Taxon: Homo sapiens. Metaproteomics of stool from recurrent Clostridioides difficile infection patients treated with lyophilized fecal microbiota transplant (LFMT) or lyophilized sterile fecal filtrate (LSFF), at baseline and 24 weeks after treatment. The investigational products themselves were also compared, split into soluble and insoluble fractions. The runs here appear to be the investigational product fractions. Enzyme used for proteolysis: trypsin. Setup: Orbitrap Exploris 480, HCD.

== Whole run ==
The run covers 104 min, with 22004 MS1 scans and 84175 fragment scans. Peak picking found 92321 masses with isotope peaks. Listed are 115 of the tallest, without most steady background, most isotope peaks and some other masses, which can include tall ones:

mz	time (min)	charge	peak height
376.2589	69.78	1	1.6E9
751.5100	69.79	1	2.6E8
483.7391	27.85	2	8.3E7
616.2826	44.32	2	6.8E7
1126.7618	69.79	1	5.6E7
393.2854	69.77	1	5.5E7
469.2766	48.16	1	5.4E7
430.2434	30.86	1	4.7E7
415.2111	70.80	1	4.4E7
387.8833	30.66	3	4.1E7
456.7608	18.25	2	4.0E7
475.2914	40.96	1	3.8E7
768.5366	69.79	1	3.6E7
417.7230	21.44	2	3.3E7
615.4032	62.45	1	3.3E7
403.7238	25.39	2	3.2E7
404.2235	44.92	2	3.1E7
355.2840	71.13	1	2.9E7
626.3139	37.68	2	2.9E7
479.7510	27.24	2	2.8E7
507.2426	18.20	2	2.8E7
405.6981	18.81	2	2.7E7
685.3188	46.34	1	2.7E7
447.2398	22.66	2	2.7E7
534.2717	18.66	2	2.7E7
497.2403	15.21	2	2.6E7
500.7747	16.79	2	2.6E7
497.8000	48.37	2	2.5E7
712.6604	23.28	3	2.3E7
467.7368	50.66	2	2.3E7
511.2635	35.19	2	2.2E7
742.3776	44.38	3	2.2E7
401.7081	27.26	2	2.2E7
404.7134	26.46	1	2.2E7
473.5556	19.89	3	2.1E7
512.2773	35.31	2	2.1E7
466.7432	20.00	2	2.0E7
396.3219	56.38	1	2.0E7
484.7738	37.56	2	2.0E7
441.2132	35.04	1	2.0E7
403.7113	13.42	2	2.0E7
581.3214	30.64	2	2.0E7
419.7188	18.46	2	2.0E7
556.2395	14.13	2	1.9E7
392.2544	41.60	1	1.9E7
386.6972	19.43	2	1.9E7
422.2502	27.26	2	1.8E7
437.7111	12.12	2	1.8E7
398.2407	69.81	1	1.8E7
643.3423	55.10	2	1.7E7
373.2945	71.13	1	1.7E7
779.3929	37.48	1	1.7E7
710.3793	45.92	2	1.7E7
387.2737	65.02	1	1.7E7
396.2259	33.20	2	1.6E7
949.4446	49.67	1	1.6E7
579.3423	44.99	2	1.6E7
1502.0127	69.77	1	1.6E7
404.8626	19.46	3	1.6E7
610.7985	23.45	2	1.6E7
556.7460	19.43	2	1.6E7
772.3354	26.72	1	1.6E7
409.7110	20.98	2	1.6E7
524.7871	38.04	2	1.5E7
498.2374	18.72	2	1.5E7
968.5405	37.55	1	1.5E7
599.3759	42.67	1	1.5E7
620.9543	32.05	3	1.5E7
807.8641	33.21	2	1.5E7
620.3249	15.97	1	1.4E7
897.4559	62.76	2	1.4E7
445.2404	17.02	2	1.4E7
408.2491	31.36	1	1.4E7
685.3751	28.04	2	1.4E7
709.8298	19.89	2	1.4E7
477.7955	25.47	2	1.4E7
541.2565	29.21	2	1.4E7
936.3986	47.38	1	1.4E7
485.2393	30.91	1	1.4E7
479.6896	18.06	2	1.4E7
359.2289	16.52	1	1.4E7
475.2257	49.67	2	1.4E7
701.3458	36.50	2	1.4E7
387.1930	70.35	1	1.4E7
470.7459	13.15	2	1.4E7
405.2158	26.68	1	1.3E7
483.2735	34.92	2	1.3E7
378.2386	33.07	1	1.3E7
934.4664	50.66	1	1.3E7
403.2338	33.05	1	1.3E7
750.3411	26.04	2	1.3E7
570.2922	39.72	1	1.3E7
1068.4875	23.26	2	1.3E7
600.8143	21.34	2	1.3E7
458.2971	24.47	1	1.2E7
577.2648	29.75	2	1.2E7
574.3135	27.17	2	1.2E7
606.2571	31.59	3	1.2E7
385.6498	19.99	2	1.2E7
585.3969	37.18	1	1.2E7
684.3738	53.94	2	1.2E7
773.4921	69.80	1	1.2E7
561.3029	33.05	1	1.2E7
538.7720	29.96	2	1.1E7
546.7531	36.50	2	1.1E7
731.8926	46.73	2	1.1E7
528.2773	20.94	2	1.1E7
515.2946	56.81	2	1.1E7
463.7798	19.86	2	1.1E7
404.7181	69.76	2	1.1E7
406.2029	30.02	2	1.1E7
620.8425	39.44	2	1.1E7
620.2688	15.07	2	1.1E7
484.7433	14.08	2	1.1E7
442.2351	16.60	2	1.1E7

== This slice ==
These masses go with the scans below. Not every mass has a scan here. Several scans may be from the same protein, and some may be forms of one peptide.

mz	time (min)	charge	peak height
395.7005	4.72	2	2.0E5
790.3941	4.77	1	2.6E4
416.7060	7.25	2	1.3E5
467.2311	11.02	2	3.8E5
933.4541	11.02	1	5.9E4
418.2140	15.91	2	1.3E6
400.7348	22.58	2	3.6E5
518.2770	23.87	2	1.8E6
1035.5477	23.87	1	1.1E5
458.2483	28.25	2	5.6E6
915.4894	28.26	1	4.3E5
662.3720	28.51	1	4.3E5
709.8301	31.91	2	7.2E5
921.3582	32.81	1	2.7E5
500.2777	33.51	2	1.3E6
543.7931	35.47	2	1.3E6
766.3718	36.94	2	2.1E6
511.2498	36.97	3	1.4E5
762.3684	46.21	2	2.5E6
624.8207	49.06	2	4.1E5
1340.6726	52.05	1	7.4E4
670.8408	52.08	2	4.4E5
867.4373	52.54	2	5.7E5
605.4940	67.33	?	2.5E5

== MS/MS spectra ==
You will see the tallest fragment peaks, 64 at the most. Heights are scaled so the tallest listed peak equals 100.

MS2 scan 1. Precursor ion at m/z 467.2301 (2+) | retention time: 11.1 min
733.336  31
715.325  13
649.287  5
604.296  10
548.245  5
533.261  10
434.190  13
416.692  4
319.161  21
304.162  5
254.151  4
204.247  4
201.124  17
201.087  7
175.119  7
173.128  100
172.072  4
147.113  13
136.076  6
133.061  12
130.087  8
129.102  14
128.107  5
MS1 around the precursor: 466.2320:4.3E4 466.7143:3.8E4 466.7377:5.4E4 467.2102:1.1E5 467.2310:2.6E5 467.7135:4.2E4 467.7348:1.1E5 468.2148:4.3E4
Sequences that fit:
- TVEAVDGDK, 99%
Protein: Cadherin-related family member 2 (CDHR2, Q9BYE9)
Marked peaks: 173.128 a2+, 733.336 y7+, 319.161 y3+, 201.124 b2+, 129.102 y1-H2O+, 434.190 y4+, 147.113 y1+, 715.325 y7-H2O+, 533.261 y5+, 604.296 y6+, 130.087 y1-NH3+, 201.087 int. EA

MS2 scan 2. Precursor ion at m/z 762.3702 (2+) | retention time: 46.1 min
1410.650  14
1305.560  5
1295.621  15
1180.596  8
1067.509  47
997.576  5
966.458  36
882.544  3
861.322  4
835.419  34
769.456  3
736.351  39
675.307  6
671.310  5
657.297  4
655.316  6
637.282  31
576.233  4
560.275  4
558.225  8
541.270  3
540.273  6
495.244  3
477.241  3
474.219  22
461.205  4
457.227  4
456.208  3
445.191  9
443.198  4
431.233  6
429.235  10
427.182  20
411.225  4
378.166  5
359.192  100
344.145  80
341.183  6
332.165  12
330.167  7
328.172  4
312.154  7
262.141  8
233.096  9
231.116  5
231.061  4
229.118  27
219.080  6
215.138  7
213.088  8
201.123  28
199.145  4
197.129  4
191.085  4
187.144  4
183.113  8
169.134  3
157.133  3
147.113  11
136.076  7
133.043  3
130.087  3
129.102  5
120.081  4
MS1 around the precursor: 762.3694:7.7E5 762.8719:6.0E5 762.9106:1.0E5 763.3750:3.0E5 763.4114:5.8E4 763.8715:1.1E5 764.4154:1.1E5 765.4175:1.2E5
Sequences that fit:
- IDDLTMVVYDPDK, 99%
Protein: Cadherin-related family member 2 (CDHR2, Q9BYE9)
Marked peaks: 359.192 y3+, 344.145 b3+, 1067.509 y9+, 736.351 y6+, 966.458 y8+, 835.419 y7+, 637.282 y5+, 201.123 a2+, 229.118 b2+, 474.219 y4+, 1295.621 y11+, 1410.650 y12+, 332.165 int. TMV, 147.113 y1+, 429.235 a4+, 445.191 int. DDLT, 233.096 int. TM, 1180.596 y10+, 262.141 y2+, 213.088 int. DP, 136.076 Imm-Y, 330.167 int. DLT, 312.154 int. DLT-H2O, 215.138 int. LT, 341.183 y3-H2O+, 431.233 int. TMVV, 378.166 int. VYD, 129.102 y1-H2O+, 671.310 b6-H2O+, 231.116 int. MV, 461.205 int. DLTM, 197.129 int. LT-H2O, 231.061 int. DD, 457.227 b4+, 187.144 int. LT-CO, 199.145 int. VV, 456.208 y4-H2O+, 130.087 y1-NH3+

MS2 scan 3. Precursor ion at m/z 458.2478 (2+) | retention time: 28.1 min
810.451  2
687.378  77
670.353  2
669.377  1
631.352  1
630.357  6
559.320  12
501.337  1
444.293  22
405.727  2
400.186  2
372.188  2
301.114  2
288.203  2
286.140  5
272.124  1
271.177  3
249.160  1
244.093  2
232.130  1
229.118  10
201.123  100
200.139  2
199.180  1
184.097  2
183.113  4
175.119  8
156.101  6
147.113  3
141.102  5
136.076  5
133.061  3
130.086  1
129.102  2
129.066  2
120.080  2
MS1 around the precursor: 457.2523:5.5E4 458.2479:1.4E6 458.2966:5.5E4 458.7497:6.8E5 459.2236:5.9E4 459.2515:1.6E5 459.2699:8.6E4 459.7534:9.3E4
Sequences that fit:
- DIGADGVIR, 99%
Protein: Cadherin-related family member 2 (CDHR2, Q9BYE9)
Marked peaks: 201.123 a2+, 687.378 y7+, 444.293 y4+, 559.320 y5+, 229.118 b2+, 175.119 y1+, 630.357 y6+, 286.140 b3+, 271.177 y2-NH3+, 129.066 int. GA, 244.093 int. GAD, 288.203 y2+, 670.353 y7-NH3+, 301.114 int. GADG, 272.124 int. DGV

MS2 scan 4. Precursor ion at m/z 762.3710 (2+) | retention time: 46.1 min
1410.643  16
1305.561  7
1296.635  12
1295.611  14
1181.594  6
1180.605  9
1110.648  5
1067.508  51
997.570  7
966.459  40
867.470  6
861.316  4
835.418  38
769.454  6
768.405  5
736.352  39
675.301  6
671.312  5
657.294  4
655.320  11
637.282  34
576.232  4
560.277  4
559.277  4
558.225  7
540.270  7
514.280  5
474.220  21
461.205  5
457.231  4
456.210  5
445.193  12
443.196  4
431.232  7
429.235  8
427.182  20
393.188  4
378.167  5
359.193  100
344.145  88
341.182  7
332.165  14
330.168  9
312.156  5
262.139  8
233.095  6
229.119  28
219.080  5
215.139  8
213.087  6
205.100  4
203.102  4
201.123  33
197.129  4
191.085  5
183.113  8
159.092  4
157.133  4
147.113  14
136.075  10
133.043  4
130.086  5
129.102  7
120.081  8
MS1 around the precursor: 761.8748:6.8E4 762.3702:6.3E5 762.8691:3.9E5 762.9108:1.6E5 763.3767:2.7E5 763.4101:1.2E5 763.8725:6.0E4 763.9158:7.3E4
Same precursor as scan 2 and at about the same time. The peaks in common include scan 2's y4+, y5+, y6+, y7+, y8+, y9+, y11+ and y12+.
Sequences that fit:
- IDDLTMVVYDPDK, 99%
Protein: Cadherin-related family member 2 (CDHR2, Q9BYE9)
Marked peaks: 359.193 y3+, 344.145 b3+, 1067.508 y9+, 966.459 y8+, 736.352 y6+, 835.418 y7+, 637.282 y5+, 201.123 a2+, 229.119 b2+, 474.220 y4+, 1410.643 y12+, 332.165 int. TMV, 1295.611 y11+, 147.113 y1+, 445.193 int. DDLT, 136.075 Imm-Y, 330.168 int. DLT, 429.235 a4+, 262.139 y2+, 215.139 int. LT, 341.182 y3-H2O+, 540.270 b5-H2O+, 431.232 int. TMVV, 129.102 y1-H2O+, 233.095 int. TM, 213.087 int. DP, 312.156 int. DLT-H2O, 378.167 int. VYD, 456.210 y4-H2O+, 671.312 b6-H2O+, 130.086 y1-NH3+, 461.205 int. DLTM, 197.129 int. LT-H2O, 205.100 int. TM-CO, 457.231 b4+

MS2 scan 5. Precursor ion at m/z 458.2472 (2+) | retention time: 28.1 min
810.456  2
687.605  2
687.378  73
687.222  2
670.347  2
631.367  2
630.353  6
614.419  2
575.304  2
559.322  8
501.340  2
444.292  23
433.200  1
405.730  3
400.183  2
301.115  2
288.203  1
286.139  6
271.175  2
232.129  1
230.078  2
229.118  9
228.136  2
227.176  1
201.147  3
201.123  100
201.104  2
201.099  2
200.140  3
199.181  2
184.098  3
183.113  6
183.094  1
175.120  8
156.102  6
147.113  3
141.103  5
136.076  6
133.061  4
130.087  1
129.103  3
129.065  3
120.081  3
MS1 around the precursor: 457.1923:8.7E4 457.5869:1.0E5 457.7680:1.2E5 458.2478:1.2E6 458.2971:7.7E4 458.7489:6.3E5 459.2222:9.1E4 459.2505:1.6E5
Same precursor as scan 3 and at about the same time. Recurring here: scan 3's b2+, b3+, y1+, y2+, y4+, y5+, y6+ and y7+.
Sequences that fit:
- DIGADGVIR, 99%
Protein: Cadherin-related family member 2 (CDHR2, Q9BYE9)
Marked peaks: 201.123 a2+, 687.378 y7+, 444.292 y4+, 229.118 b2+, 559.322 y5+, 175.120 y1+, 286.139 b3+, 630.353 y6+, 129.065 int. GA, 271.175 y2-NH3+, 670.347 y7-NH3+, 301.115 int. GADG, 288.203 y2+

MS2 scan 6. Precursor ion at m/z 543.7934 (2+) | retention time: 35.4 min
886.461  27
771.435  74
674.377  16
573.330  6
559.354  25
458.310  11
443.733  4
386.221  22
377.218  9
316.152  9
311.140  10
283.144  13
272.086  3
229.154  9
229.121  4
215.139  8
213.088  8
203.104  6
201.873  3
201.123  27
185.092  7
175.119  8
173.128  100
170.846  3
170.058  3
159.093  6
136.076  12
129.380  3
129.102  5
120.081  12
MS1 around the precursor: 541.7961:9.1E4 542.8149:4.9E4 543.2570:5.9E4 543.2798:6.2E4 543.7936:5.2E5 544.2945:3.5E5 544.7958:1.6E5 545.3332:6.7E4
Sequences that fit:
- SLDPDTGLLR, 99%
Protein: Cadherin-related family member 2 (CDHR2, Q9BYE9)
Marked peaks: 173.128 a2+, 771.435 y7+, 201.123 b2+, 886.461 y8+, 559.354 y5+, 386.221 y7++, 674.377 y6+, 458.310 y4+, 316.152 b3+, 377.218 y7-H2O++, 213.088 int. DP, 175.119 y1+, 185.092 int. DP-CO, 443.733 y8++

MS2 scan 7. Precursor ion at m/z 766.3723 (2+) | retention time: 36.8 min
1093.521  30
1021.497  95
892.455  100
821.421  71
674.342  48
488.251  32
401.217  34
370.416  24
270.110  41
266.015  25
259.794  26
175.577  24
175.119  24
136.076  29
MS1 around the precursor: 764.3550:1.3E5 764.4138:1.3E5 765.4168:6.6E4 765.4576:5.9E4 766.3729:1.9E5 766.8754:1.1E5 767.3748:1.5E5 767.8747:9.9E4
Sequences that fit:
- LGGPDAEAFSVSPER, 99%
Protein: Cadherin-related family member 2 (CDHR2, Q9BYE9)
Marked peaks: 892.455 y8+, 1021.497 y9+, 821.421 y7+, 674.342 y6+, 270.110 int. GPD, 401.217 y3+, 488.251 y4+, 175.119 y1+

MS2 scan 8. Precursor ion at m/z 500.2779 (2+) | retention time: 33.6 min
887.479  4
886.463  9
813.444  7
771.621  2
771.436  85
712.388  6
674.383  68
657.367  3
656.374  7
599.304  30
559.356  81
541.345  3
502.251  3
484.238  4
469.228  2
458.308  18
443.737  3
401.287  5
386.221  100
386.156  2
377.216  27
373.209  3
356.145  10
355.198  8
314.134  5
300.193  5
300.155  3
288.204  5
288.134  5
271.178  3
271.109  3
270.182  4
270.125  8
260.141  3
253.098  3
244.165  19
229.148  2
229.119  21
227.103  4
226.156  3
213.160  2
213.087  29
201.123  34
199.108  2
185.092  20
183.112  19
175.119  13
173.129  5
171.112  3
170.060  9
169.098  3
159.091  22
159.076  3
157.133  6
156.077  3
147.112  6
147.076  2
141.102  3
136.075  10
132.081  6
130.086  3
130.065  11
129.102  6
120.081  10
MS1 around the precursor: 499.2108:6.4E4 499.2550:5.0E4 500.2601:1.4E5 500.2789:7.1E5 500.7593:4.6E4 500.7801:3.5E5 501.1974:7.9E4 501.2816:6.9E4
Compared with scan 6, the neutral mass is about 87.03 Da lighter. Recurring here: scan 6's y1+, y4+, y5+, y6+, y7+, y7++, y8+ and y8++. Shifted by that mass: scan 6's b3+ to 229.119 (b2+ here).
Sequences that fit:
- LDPDTGLLR, 99%
Protein: Cadherin-related family member 2 (CDHR2, Q9BYE9)
Marked peaks: 386.221 y7++, 771.436 y7+, 559.356 y5+, 674.383 y6+, 201.123 a2+, 213.087 int. DP, 377.216 y7-H2O++, 229.119 b2+, 185.092 int. DP-CO, 458.308 y4+, 175.119 y1+, 886.463 y8+, 656.374 y6-H2O+, 314.134 int. PDT, 288.204 y2+, 401.287 y3+, 484.238 int. PDTGL, 271.178 y2-NH3+, 159.076 int. TG, 171.112 int. GL, 443.737 y8++, 541.345 y5-H2O+

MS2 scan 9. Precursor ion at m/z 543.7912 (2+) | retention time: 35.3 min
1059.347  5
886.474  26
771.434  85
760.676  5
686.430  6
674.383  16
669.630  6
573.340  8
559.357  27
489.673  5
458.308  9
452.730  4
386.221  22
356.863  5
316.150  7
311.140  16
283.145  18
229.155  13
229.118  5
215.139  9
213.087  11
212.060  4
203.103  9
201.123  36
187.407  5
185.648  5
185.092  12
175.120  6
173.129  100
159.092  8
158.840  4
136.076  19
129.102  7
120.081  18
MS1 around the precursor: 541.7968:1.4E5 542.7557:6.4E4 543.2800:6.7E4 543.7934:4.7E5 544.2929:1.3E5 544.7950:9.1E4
The same precursor as scan 6 and at about the same time. The peaks in common include scan 6's b2+, b3+, y1+, y4+, y5+, y6+, y7+ and y7++.
Sequences that fit:
- SLDPDTGLLR, 99%
Protein: Cadherin-related family member 2 (CDHR2, Q9BYE9)
Marked peaks: 173.129 a2+, 771.434 y7+, 201.123 b2+, 559.357 y5+, 386.221 y7++, 674.383 y6+, 185.092 int. DP-CO, 213.087 int. DP, 458.308 y4+, 316.150 b3+, 175.120 y1+, 229.118 int. LD

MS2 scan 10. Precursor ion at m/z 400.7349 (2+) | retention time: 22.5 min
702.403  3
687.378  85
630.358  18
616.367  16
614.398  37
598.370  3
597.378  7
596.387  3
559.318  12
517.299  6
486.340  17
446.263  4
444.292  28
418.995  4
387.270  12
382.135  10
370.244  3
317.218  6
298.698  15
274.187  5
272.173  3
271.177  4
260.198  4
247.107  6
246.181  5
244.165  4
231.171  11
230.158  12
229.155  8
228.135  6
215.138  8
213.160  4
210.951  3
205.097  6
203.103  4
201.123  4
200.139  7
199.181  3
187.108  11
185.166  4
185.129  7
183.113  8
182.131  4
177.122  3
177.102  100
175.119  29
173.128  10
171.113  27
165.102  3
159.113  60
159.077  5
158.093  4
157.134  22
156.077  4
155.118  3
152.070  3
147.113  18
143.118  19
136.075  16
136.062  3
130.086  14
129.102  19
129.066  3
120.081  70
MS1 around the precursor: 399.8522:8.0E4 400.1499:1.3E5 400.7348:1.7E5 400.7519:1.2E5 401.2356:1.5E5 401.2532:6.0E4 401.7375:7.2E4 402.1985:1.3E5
Against scan 5, the neutral mass is about 115.02 Da lighter. Recurring here: that scan's y1+, y4+, y5+, y6+ and y7+. Shifted by that mass: scan 5's b3+ to 171.113 (b2+ here).
Sequences that fit:
- IGADGVIR, 99%
Protein: Cadherin-related family member 2 (CDHR2, Q9BYE9)
Marked peaks: 687.378 y7+, 175.119 y1+, 444.292 y4+, 171.113 b2+, 143.118 a2+, 630.358 y6+, 559.318 y5+, 387.270 y3+, 271.177 y2-NH3+, 158.093 y1-NH3+, 370.244 y3-NH3+

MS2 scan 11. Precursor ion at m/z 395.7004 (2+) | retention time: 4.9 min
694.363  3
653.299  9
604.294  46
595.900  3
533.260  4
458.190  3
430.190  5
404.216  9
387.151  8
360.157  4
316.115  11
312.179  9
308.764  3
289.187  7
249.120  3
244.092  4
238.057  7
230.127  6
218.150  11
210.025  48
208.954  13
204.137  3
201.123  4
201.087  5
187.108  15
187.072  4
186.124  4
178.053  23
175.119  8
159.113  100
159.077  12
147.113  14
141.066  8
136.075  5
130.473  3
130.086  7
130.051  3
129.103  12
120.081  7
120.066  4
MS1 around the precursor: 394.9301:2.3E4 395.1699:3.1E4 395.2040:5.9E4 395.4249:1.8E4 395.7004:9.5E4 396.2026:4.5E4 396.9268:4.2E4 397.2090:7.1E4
Sequences that fit:
- SVAEDAAK, 99%
Protein: Cadherin-related family member 2 (CDHR2, Q9BYE9)
Marked peaks: 159.113 a2+, 604.294 y6+, 187.108 b2+, 147.113 y1+, 159.077 int. DA-CO, 129.103 y1-H2O+, 218.150 y2+, 316.115 int. AED, 404.216 y4+, 387.151 int. AEDA, 130.086 y1-NH3+, 289.187 y3+, 201.087 int. AE, 201.123 y2-NH3+, 533.260 y5+, 187.072 int. DA

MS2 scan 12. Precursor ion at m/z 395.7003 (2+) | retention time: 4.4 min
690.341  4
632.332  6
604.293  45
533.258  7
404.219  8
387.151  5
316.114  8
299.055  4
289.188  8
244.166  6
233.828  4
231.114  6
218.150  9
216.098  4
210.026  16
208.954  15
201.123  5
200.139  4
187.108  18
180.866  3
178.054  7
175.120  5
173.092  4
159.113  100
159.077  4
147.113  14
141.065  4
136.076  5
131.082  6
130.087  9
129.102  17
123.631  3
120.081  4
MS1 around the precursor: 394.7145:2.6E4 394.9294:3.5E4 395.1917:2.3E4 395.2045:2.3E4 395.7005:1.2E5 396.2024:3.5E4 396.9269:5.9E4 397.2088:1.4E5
Same precursor as scan 11. Recurring here: scan 11's b2+, y1+, y2+, y3+, y4+, y5+ and y6+.
Sequences that fit:
- SVAEDAAK, 99%
Protein: Cadherin-related family member 2 (CDHR2, Q9BYE9)
Marked peaks: 159.113 a2+, 604.293 y6+, 187.108 b2+, 129.102 y1-H2O+, 147.113 y1+, 218.150 y2+, 130.087 y1-NH3+, 316.114 int. AED, 289.188 y3+, 404.219 y4+, 533.258 y5+, 201.123 y2-NH3+, 387.151 int. AEDA, 200.139 y2-H2O+

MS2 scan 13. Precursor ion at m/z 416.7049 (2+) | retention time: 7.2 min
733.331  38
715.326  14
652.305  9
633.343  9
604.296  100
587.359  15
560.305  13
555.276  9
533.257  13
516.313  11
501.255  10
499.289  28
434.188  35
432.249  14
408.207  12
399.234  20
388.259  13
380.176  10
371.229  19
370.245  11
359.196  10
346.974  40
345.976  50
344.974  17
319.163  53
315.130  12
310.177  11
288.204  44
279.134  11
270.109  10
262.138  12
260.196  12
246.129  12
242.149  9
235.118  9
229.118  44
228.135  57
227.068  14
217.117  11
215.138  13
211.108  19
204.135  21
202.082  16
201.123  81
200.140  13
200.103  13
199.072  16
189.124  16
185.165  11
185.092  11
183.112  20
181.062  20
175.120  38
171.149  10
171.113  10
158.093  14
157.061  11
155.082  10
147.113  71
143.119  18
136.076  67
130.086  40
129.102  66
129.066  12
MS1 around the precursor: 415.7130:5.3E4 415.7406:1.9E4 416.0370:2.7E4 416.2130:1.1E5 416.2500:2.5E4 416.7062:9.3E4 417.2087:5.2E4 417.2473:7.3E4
Against scan 1, the neutral mass is about 101.05 Da lighter. Recurring here: scan 1's y1+, y3+, y4+, y5+, y6+ and y7+.
Sequences that fit:
- VEAVDGDK, 99%
Protein: Cadherin-related family member 2 (CDHR2, Q9BYE9)
Marked peaks: 604.296 y6+, 201.123 a2+, 147.113 y1+, 129.102 y1-H2O+, 319.163 y3+, 229.118 b2+, 130.086 y1-NH3+, 733.331 y7+, 434.188 y4+, 211.108 b2-H2O+, 715.326 y7-H2O+, 533.257 y5+, 262.138 y2+

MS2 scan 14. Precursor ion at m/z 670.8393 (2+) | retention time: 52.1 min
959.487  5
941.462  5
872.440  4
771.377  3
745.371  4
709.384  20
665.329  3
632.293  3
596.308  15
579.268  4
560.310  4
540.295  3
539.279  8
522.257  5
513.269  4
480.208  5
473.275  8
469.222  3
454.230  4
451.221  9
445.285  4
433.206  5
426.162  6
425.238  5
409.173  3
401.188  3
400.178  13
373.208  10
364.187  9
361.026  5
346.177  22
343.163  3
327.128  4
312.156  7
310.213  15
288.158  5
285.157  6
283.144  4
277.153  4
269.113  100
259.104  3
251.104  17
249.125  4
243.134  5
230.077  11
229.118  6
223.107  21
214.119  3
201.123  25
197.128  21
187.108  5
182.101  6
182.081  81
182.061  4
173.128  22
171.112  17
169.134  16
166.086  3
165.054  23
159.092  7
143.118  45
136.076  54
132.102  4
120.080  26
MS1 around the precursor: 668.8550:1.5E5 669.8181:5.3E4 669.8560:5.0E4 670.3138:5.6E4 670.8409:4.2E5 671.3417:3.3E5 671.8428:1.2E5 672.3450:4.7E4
Sequences that fit:
- GINDPVIYSISY, 99%
Protein: Cadherin-related family member 2 (CDHR2, Q9BYE9)
Marked peaks: 269.113 y2+, 182.081 y1+, 136.076 Imm-Y, 143.118 a2+, 201.123 int. SI, 173.128 int. SI-CO, 197.128 int. PV, 709.384 b7+, 251.104 y2-H2O+, 171.112 b2+, 169.134 int. PV-CO, 310.213 int. PVI, 596.308 b6+, 400.178 b4+, 230.077 int. ND, 451.221 y4-H2O+, 364.187 y3-H2O+, 473.275 int. PVIY, 312.156 int. DPV, 285.157 b3+, 480.208 b5-NH3+, 425.238 int. DPVI, 959.487 b9+, 941.462 b9-H2O+, 579.268 b6-NH3+, 277.153 int. IY, 327.128 int. NDP, 872.440 b8+, 745.371 y6+, 560.310 int. PVIYS, 469.222 y4+, 632.293 y5+, 343.163 int. IND

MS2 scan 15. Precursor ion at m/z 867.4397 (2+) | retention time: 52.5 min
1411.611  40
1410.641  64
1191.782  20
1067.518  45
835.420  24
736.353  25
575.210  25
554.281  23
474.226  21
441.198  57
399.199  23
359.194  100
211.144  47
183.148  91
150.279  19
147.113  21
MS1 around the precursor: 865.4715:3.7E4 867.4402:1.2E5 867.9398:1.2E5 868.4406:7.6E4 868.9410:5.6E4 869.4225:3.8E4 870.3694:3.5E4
Against scan 4, this peptide measures about 210.14 Da heavier. The peaks in common include that scan's y1+, y3+, y4+, y6+, y7+, y9+ and y12+. Moved by the same mass: scan 4's b3+ to 554.281 (b5+ here).
Sequences that fit:
- IPIDDLTMVVYDPDK, 99%
Protein: Cadherin-related family member 2 (CDHR2, Q9BYE9)
Marked peaks: 359.194 y3+, 183.148 a2+, 1410.641 y12+, 441.198 int. PIDD, 211.144 b2+, 1067.518 y9+, 736.353 y6+, 835.420 y7+, 554.281 b5+, 147.113 y1+, 474.226 y4+

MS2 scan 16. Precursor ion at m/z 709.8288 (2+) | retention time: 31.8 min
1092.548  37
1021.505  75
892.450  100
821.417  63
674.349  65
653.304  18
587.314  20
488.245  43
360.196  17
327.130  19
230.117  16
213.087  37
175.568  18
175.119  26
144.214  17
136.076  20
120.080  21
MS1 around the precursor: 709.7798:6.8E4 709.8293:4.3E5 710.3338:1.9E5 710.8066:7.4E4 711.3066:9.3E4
Compared with scan 7, the neutral mass is about 113.09 Da lighter. The peaks in common include scan 7's y1+, y4+, y6+, y7+, y8+ and y9+.
Sequences that fit:
- GGPDAEAFSVSPER, 99%
Protein: Cadherin-related family member 2 (CDHR2, Q9BYE9)
Marked peaks: 892.450 y8+, 1021.505 y9+, 674.349 y6+, 821.417 y7+, 488.245 y4+, 1092.548 y10+, 213.087 int. PD, 175.119 y1+, 120.080 Imm-F, 587.314 y5+, 327.130 b4+

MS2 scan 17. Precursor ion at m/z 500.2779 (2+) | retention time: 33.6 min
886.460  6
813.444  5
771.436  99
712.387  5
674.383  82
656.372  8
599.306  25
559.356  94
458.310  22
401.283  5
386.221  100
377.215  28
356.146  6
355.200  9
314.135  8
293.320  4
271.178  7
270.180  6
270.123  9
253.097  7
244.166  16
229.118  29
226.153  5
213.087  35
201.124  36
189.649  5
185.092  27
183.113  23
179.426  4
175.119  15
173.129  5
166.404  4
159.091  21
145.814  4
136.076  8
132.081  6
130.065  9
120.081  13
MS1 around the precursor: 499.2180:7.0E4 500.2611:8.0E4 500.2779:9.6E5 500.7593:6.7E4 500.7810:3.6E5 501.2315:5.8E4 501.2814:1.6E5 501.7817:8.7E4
Same precursor as scan 8 and at about the same time. Recurring here: that scan's y1+, y3+, y4+, y5+, y6+, y7+, y7++ and y8+.
Sequences that fit:
- LDPDTGLLR, 99%
Protein: Cadherin-related family member 2 (CDHR2, Q9BYE9)
Marked peaks: 386.221 y7++, 771.436 y7+, 559.356 y5+, 674.383 y6+, 201.124 a2+, 213.087 int. DP, 229.118 b2+, 377.215 y7-H2O++, 185.092 int. DP-CO, 458.310 y4+, 175.119 y1+, 314.135 int. PDT, 656.372 y6-H2O+, 271.178 y2-NH3+, 886.460 y8+, 401.283 y3+

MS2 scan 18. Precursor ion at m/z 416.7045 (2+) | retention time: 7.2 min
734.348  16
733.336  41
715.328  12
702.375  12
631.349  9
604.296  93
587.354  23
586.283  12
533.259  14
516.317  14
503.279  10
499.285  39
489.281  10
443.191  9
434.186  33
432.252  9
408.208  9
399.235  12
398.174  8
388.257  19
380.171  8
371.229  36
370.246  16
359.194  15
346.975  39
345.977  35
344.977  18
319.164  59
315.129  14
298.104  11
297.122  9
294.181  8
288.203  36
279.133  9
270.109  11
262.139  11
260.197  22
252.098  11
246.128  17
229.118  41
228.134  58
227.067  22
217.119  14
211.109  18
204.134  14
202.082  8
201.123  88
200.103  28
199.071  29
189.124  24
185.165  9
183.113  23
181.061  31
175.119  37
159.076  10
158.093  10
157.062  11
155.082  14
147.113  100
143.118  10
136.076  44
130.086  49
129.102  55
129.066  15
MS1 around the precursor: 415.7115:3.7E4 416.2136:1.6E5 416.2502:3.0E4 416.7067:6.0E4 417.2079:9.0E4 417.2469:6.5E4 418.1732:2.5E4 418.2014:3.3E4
Same precursor as scan 13 and at about the same time. Recurring here: that scan's b2+, y1+, y2+, y3+, y4+, y5+, y6+ and y7+.
Sequences that fit:
- VEAVDGDK, 99%
Protein: Cadherin-related family member 2 (CDHR2, Q9BYE9)
Marked peaks: 147.113 y1+, 604.296 y6+, 201.123 a2+, 319.164 y3+, 129.102 y1-H2O+, 130.086 y1-NH3+, 229.118 b2+, 733.336 y7+, 434.186 y4+, 211.109 b2-H2O+, 533.259 y5+, 715.328 y7-H2O+, 586.283 y6-H2O+, 262.139 y2+

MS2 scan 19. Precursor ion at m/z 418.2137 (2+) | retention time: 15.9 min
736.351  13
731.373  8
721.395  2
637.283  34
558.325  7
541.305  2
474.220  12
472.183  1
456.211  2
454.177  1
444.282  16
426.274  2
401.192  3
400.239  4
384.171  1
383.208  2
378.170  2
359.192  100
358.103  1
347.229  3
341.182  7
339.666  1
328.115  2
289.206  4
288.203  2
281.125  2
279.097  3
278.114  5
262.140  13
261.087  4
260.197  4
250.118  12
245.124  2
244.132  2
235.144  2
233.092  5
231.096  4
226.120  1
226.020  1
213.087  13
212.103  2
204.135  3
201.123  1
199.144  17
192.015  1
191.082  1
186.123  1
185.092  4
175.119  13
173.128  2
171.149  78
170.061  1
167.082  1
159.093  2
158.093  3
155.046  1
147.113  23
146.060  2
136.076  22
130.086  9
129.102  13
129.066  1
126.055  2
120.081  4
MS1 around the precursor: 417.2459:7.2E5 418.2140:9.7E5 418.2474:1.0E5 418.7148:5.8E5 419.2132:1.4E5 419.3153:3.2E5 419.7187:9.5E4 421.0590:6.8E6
Compared with scan 2, this peptide measures about 688.31 Da lighter. The peaks in common include that scan's y1+, y2+, y3+, y4+, y5+ and y6+.
Sequences that fit:
- VVYDPDK, 99%
Protein: Cadherin-related family member 2 (CDHR2, Q9BYE9)
Marked peaks: 359.192 y3+, 171.149 a2+, 637.283 y5+, 147.113 y1+, 136.076 Imm-Y, 199.144 b2+, 213.087 int. DP, 736.351 y6+, 129.102 y1-H2O+, 262.140 y2+, 474.220 y4+, 130.086 y1-NH3+, 341.182 y3-H2O+, 185.092 int. DP-CO, 279.097 int. YD, 244.132 y2-H2O+, 328.115 int. DPD, 456.211 y4-H2O+

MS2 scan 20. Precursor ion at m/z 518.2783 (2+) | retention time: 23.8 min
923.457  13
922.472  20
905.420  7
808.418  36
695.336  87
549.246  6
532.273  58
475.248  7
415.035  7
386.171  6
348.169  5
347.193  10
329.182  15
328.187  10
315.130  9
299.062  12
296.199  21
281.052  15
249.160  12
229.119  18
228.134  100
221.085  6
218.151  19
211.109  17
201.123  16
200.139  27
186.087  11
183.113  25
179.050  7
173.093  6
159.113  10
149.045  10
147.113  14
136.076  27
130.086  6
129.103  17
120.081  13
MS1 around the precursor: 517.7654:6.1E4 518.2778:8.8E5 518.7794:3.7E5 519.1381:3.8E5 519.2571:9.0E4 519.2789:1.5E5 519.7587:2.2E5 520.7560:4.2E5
Sequences that fit:
- LNIYGQEAK, 99%
Protein: Cadherin-related family member 2 (CDHR2, Q9BYE9)
Marked peaks: 228.134 b2+, 695.336 y6+, 532.273 y5+, 808.418 y7+, 136.076 Imm-Y, 200.139 a2+, 922.472 y8+, 218.151 y2+, 129.103 y1-H2O+, 211.109 b2-NH3+, 201.123 y2-NH3+, 329.182 y3-H2O+, 147.113 y1+, 186.087 int. GQ, 347.193 y3+, 315.130 int. GQE, 475.248 y4+, 130.086 y1-NH3+, 348.169 y6++

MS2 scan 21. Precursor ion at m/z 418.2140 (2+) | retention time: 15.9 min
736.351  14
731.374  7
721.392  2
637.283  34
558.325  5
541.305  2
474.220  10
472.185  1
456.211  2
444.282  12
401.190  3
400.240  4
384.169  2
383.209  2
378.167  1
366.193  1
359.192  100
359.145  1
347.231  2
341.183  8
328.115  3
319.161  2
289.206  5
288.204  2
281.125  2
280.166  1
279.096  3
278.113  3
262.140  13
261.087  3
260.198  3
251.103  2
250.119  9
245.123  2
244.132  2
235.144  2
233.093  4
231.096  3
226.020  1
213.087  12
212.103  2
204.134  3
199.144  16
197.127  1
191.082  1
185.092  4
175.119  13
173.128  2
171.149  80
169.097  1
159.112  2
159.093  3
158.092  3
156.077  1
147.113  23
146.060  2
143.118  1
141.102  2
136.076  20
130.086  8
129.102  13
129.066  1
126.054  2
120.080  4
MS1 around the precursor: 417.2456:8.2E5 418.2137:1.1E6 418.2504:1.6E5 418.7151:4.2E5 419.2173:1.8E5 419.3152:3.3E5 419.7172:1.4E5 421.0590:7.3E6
The same precursor as scan 19 and at about the same time. Recurring here: scan 19's b2+, y1+, y2+, y3+, y4+, y5+ and y6+.
Sequences that fit:
- VVYDPDK, 99%
Protein: Cadherin-related family member 2 (CDHR2, Q9BYE9)
Marked peaks: 359.192 y3+, 171.149 a2+, 637.283 y5+, 147.113 y1+, 136.076 Imm-Y, 199.144 b2+, 736.351 y6+, 129.102 y1-H2O+, 262.140 y2+, 213.087 int. DP, 474.220 y4+, 130.086 y1-NH3+, 341.183 y3-H2O+, 185.092 int. DP-CO, 279.096 int. YD, 328.115 int. DPD, 251.103 int. YD-CO, 244.132 y2-H2O+, 456.211 y4-H2O+, 378.167 int. VYD

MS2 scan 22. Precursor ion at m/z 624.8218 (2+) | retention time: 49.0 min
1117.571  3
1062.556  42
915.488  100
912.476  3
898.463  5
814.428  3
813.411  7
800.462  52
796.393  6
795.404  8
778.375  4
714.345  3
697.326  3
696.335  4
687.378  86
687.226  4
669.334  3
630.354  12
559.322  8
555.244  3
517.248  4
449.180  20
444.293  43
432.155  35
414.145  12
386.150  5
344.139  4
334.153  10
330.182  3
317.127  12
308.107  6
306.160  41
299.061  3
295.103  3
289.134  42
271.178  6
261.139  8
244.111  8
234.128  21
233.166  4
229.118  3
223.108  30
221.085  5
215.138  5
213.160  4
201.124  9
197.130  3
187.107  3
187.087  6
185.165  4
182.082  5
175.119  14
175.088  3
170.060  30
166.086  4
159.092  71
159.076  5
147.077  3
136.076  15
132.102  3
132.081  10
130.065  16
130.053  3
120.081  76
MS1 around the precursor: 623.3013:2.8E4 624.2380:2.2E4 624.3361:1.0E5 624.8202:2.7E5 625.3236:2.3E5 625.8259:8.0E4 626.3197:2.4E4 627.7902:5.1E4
Compared with scan 3, the neutral mass is about 333.15 Da heavier. The peaks in common include scan 3's y1+, y4+, y5+, y6+ and y7+.
Sequences that fit:
- WFDIGADGVIR, 99%
Protein: Cadherin-related family member 2 (CDHR2, Q9BYE9)
Marked peaks: 915.488 y9+, 687.378 y7+, 120.081 Imm-F, 159.092 Imm-W, 800.462 y8+, 444.293 y4+, 1062.556 y10+, 306.160 a2+, 449.180 b3+, 175.119 y1+, 630.354 y6+, 334.153 b2+, 201.124 int. DI-CO, 559.322 y5+, 271.178 y2-NH3+, 898.463 y9-NH3+, 185.165 int. VI-CO, 213.160 int. VI, 229.118 int. DI

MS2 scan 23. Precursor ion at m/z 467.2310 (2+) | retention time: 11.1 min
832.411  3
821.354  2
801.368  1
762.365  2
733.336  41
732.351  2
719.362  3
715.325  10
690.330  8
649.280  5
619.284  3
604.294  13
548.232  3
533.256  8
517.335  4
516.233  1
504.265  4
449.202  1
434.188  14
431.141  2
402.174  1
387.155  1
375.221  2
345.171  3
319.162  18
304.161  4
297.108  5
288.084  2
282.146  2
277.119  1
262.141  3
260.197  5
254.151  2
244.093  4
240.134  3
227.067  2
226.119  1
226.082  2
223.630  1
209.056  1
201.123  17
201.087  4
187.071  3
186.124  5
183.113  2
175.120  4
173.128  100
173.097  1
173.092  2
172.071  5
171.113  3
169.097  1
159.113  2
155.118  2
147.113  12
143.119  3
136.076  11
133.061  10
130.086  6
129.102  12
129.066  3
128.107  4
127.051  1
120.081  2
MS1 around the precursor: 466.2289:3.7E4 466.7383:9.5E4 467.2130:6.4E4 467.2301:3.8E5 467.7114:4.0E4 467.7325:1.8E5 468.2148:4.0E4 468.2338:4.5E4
The same precursor as scan 1 and at about the same time. Recurring here: scan 1's b2+, y1+, y3+, y4+, y5+, y6+ and y7+.
Sequences that fit:
- TVEAVDGDK, 99%
Protein: Cadherin-related family member 2 (CDHR2, Q9BYE9)
Marked peaks: 173.128 a2+, 733.336 y7+, 319.162 y3+, 201.123 b2+, 434.188 y4+, 604.294 y6+, 147.113 y1+, 129.102 y1-H2O+, 715.325 y7-H2O+, 533.256 y5+, 130.086 y1-NH3+, 201.087 int. EA, 262.141 y2+, 143.119 int. AV-CO, 171.113 int. AV, 832.411 y8+, 183.113 b2-H2O+, 173.092 int. EA-CO, 288.084 int. DGD, 516.233 y5-NH3+

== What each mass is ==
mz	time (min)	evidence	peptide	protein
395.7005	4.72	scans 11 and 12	SVAEDAAK	CDHR2
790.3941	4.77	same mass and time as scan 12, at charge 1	SVAEDAAK	CDHR2
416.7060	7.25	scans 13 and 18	VEAVDGDK	CDHR2
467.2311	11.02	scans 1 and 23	TVEAVDGDK	CDHR2
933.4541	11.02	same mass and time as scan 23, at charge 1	TVEAVDGDK	CDHR2
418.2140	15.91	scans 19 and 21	VVYDPDK	CDHR2
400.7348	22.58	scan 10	IGADGVIR	CDHR2
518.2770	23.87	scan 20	LNIYGQEAK	CDHR2
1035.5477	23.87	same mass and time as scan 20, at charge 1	LNIYGQEAK	CDHR2
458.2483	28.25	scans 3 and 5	DIGADGVIR	CDHR2
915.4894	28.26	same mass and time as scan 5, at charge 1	DIGADGVIR	CDHR2
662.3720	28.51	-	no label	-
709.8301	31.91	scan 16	GGPDAEAFSVSPER	CDHR2
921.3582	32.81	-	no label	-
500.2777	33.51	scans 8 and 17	LDPDTGLLR	CDHR2
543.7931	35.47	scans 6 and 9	SLDPDTGLLR	CDHR2
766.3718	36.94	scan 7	LGGPDAEAFSVSPER	CDHR2
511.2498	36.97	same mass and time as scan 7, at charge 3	LGGPDAEAFSVSPER	CDHR2
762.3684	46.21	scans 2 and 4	IDDLTMVVYDPDK	CDHR2
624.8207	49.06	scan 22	WFDIGADGVIR	CDHR2
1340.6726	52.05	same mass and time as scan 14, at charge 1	GINDPVIYSISY	CDHR2
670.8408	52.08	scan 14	GINDPVIYSISY	CDHR2
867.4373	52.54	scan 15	IPIDDLTMVVYDPDK	CDHR2
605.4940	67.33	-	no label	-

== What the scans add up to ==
- Scans 1, 2, 3, 4, 5, 6, 7, 8, 9, 10, 11, 12, 13, 14, 15, 16, 17, 18, 19, 20, 21, 22 and 23: 15 peptides of Cadherin-related family member 2 (CDHR2, Q9BYE9). These scans cover residues 249-256, 262-282, 288-298, 326-334, 384-398, 408-422 and 634-643 of its 1310 residues.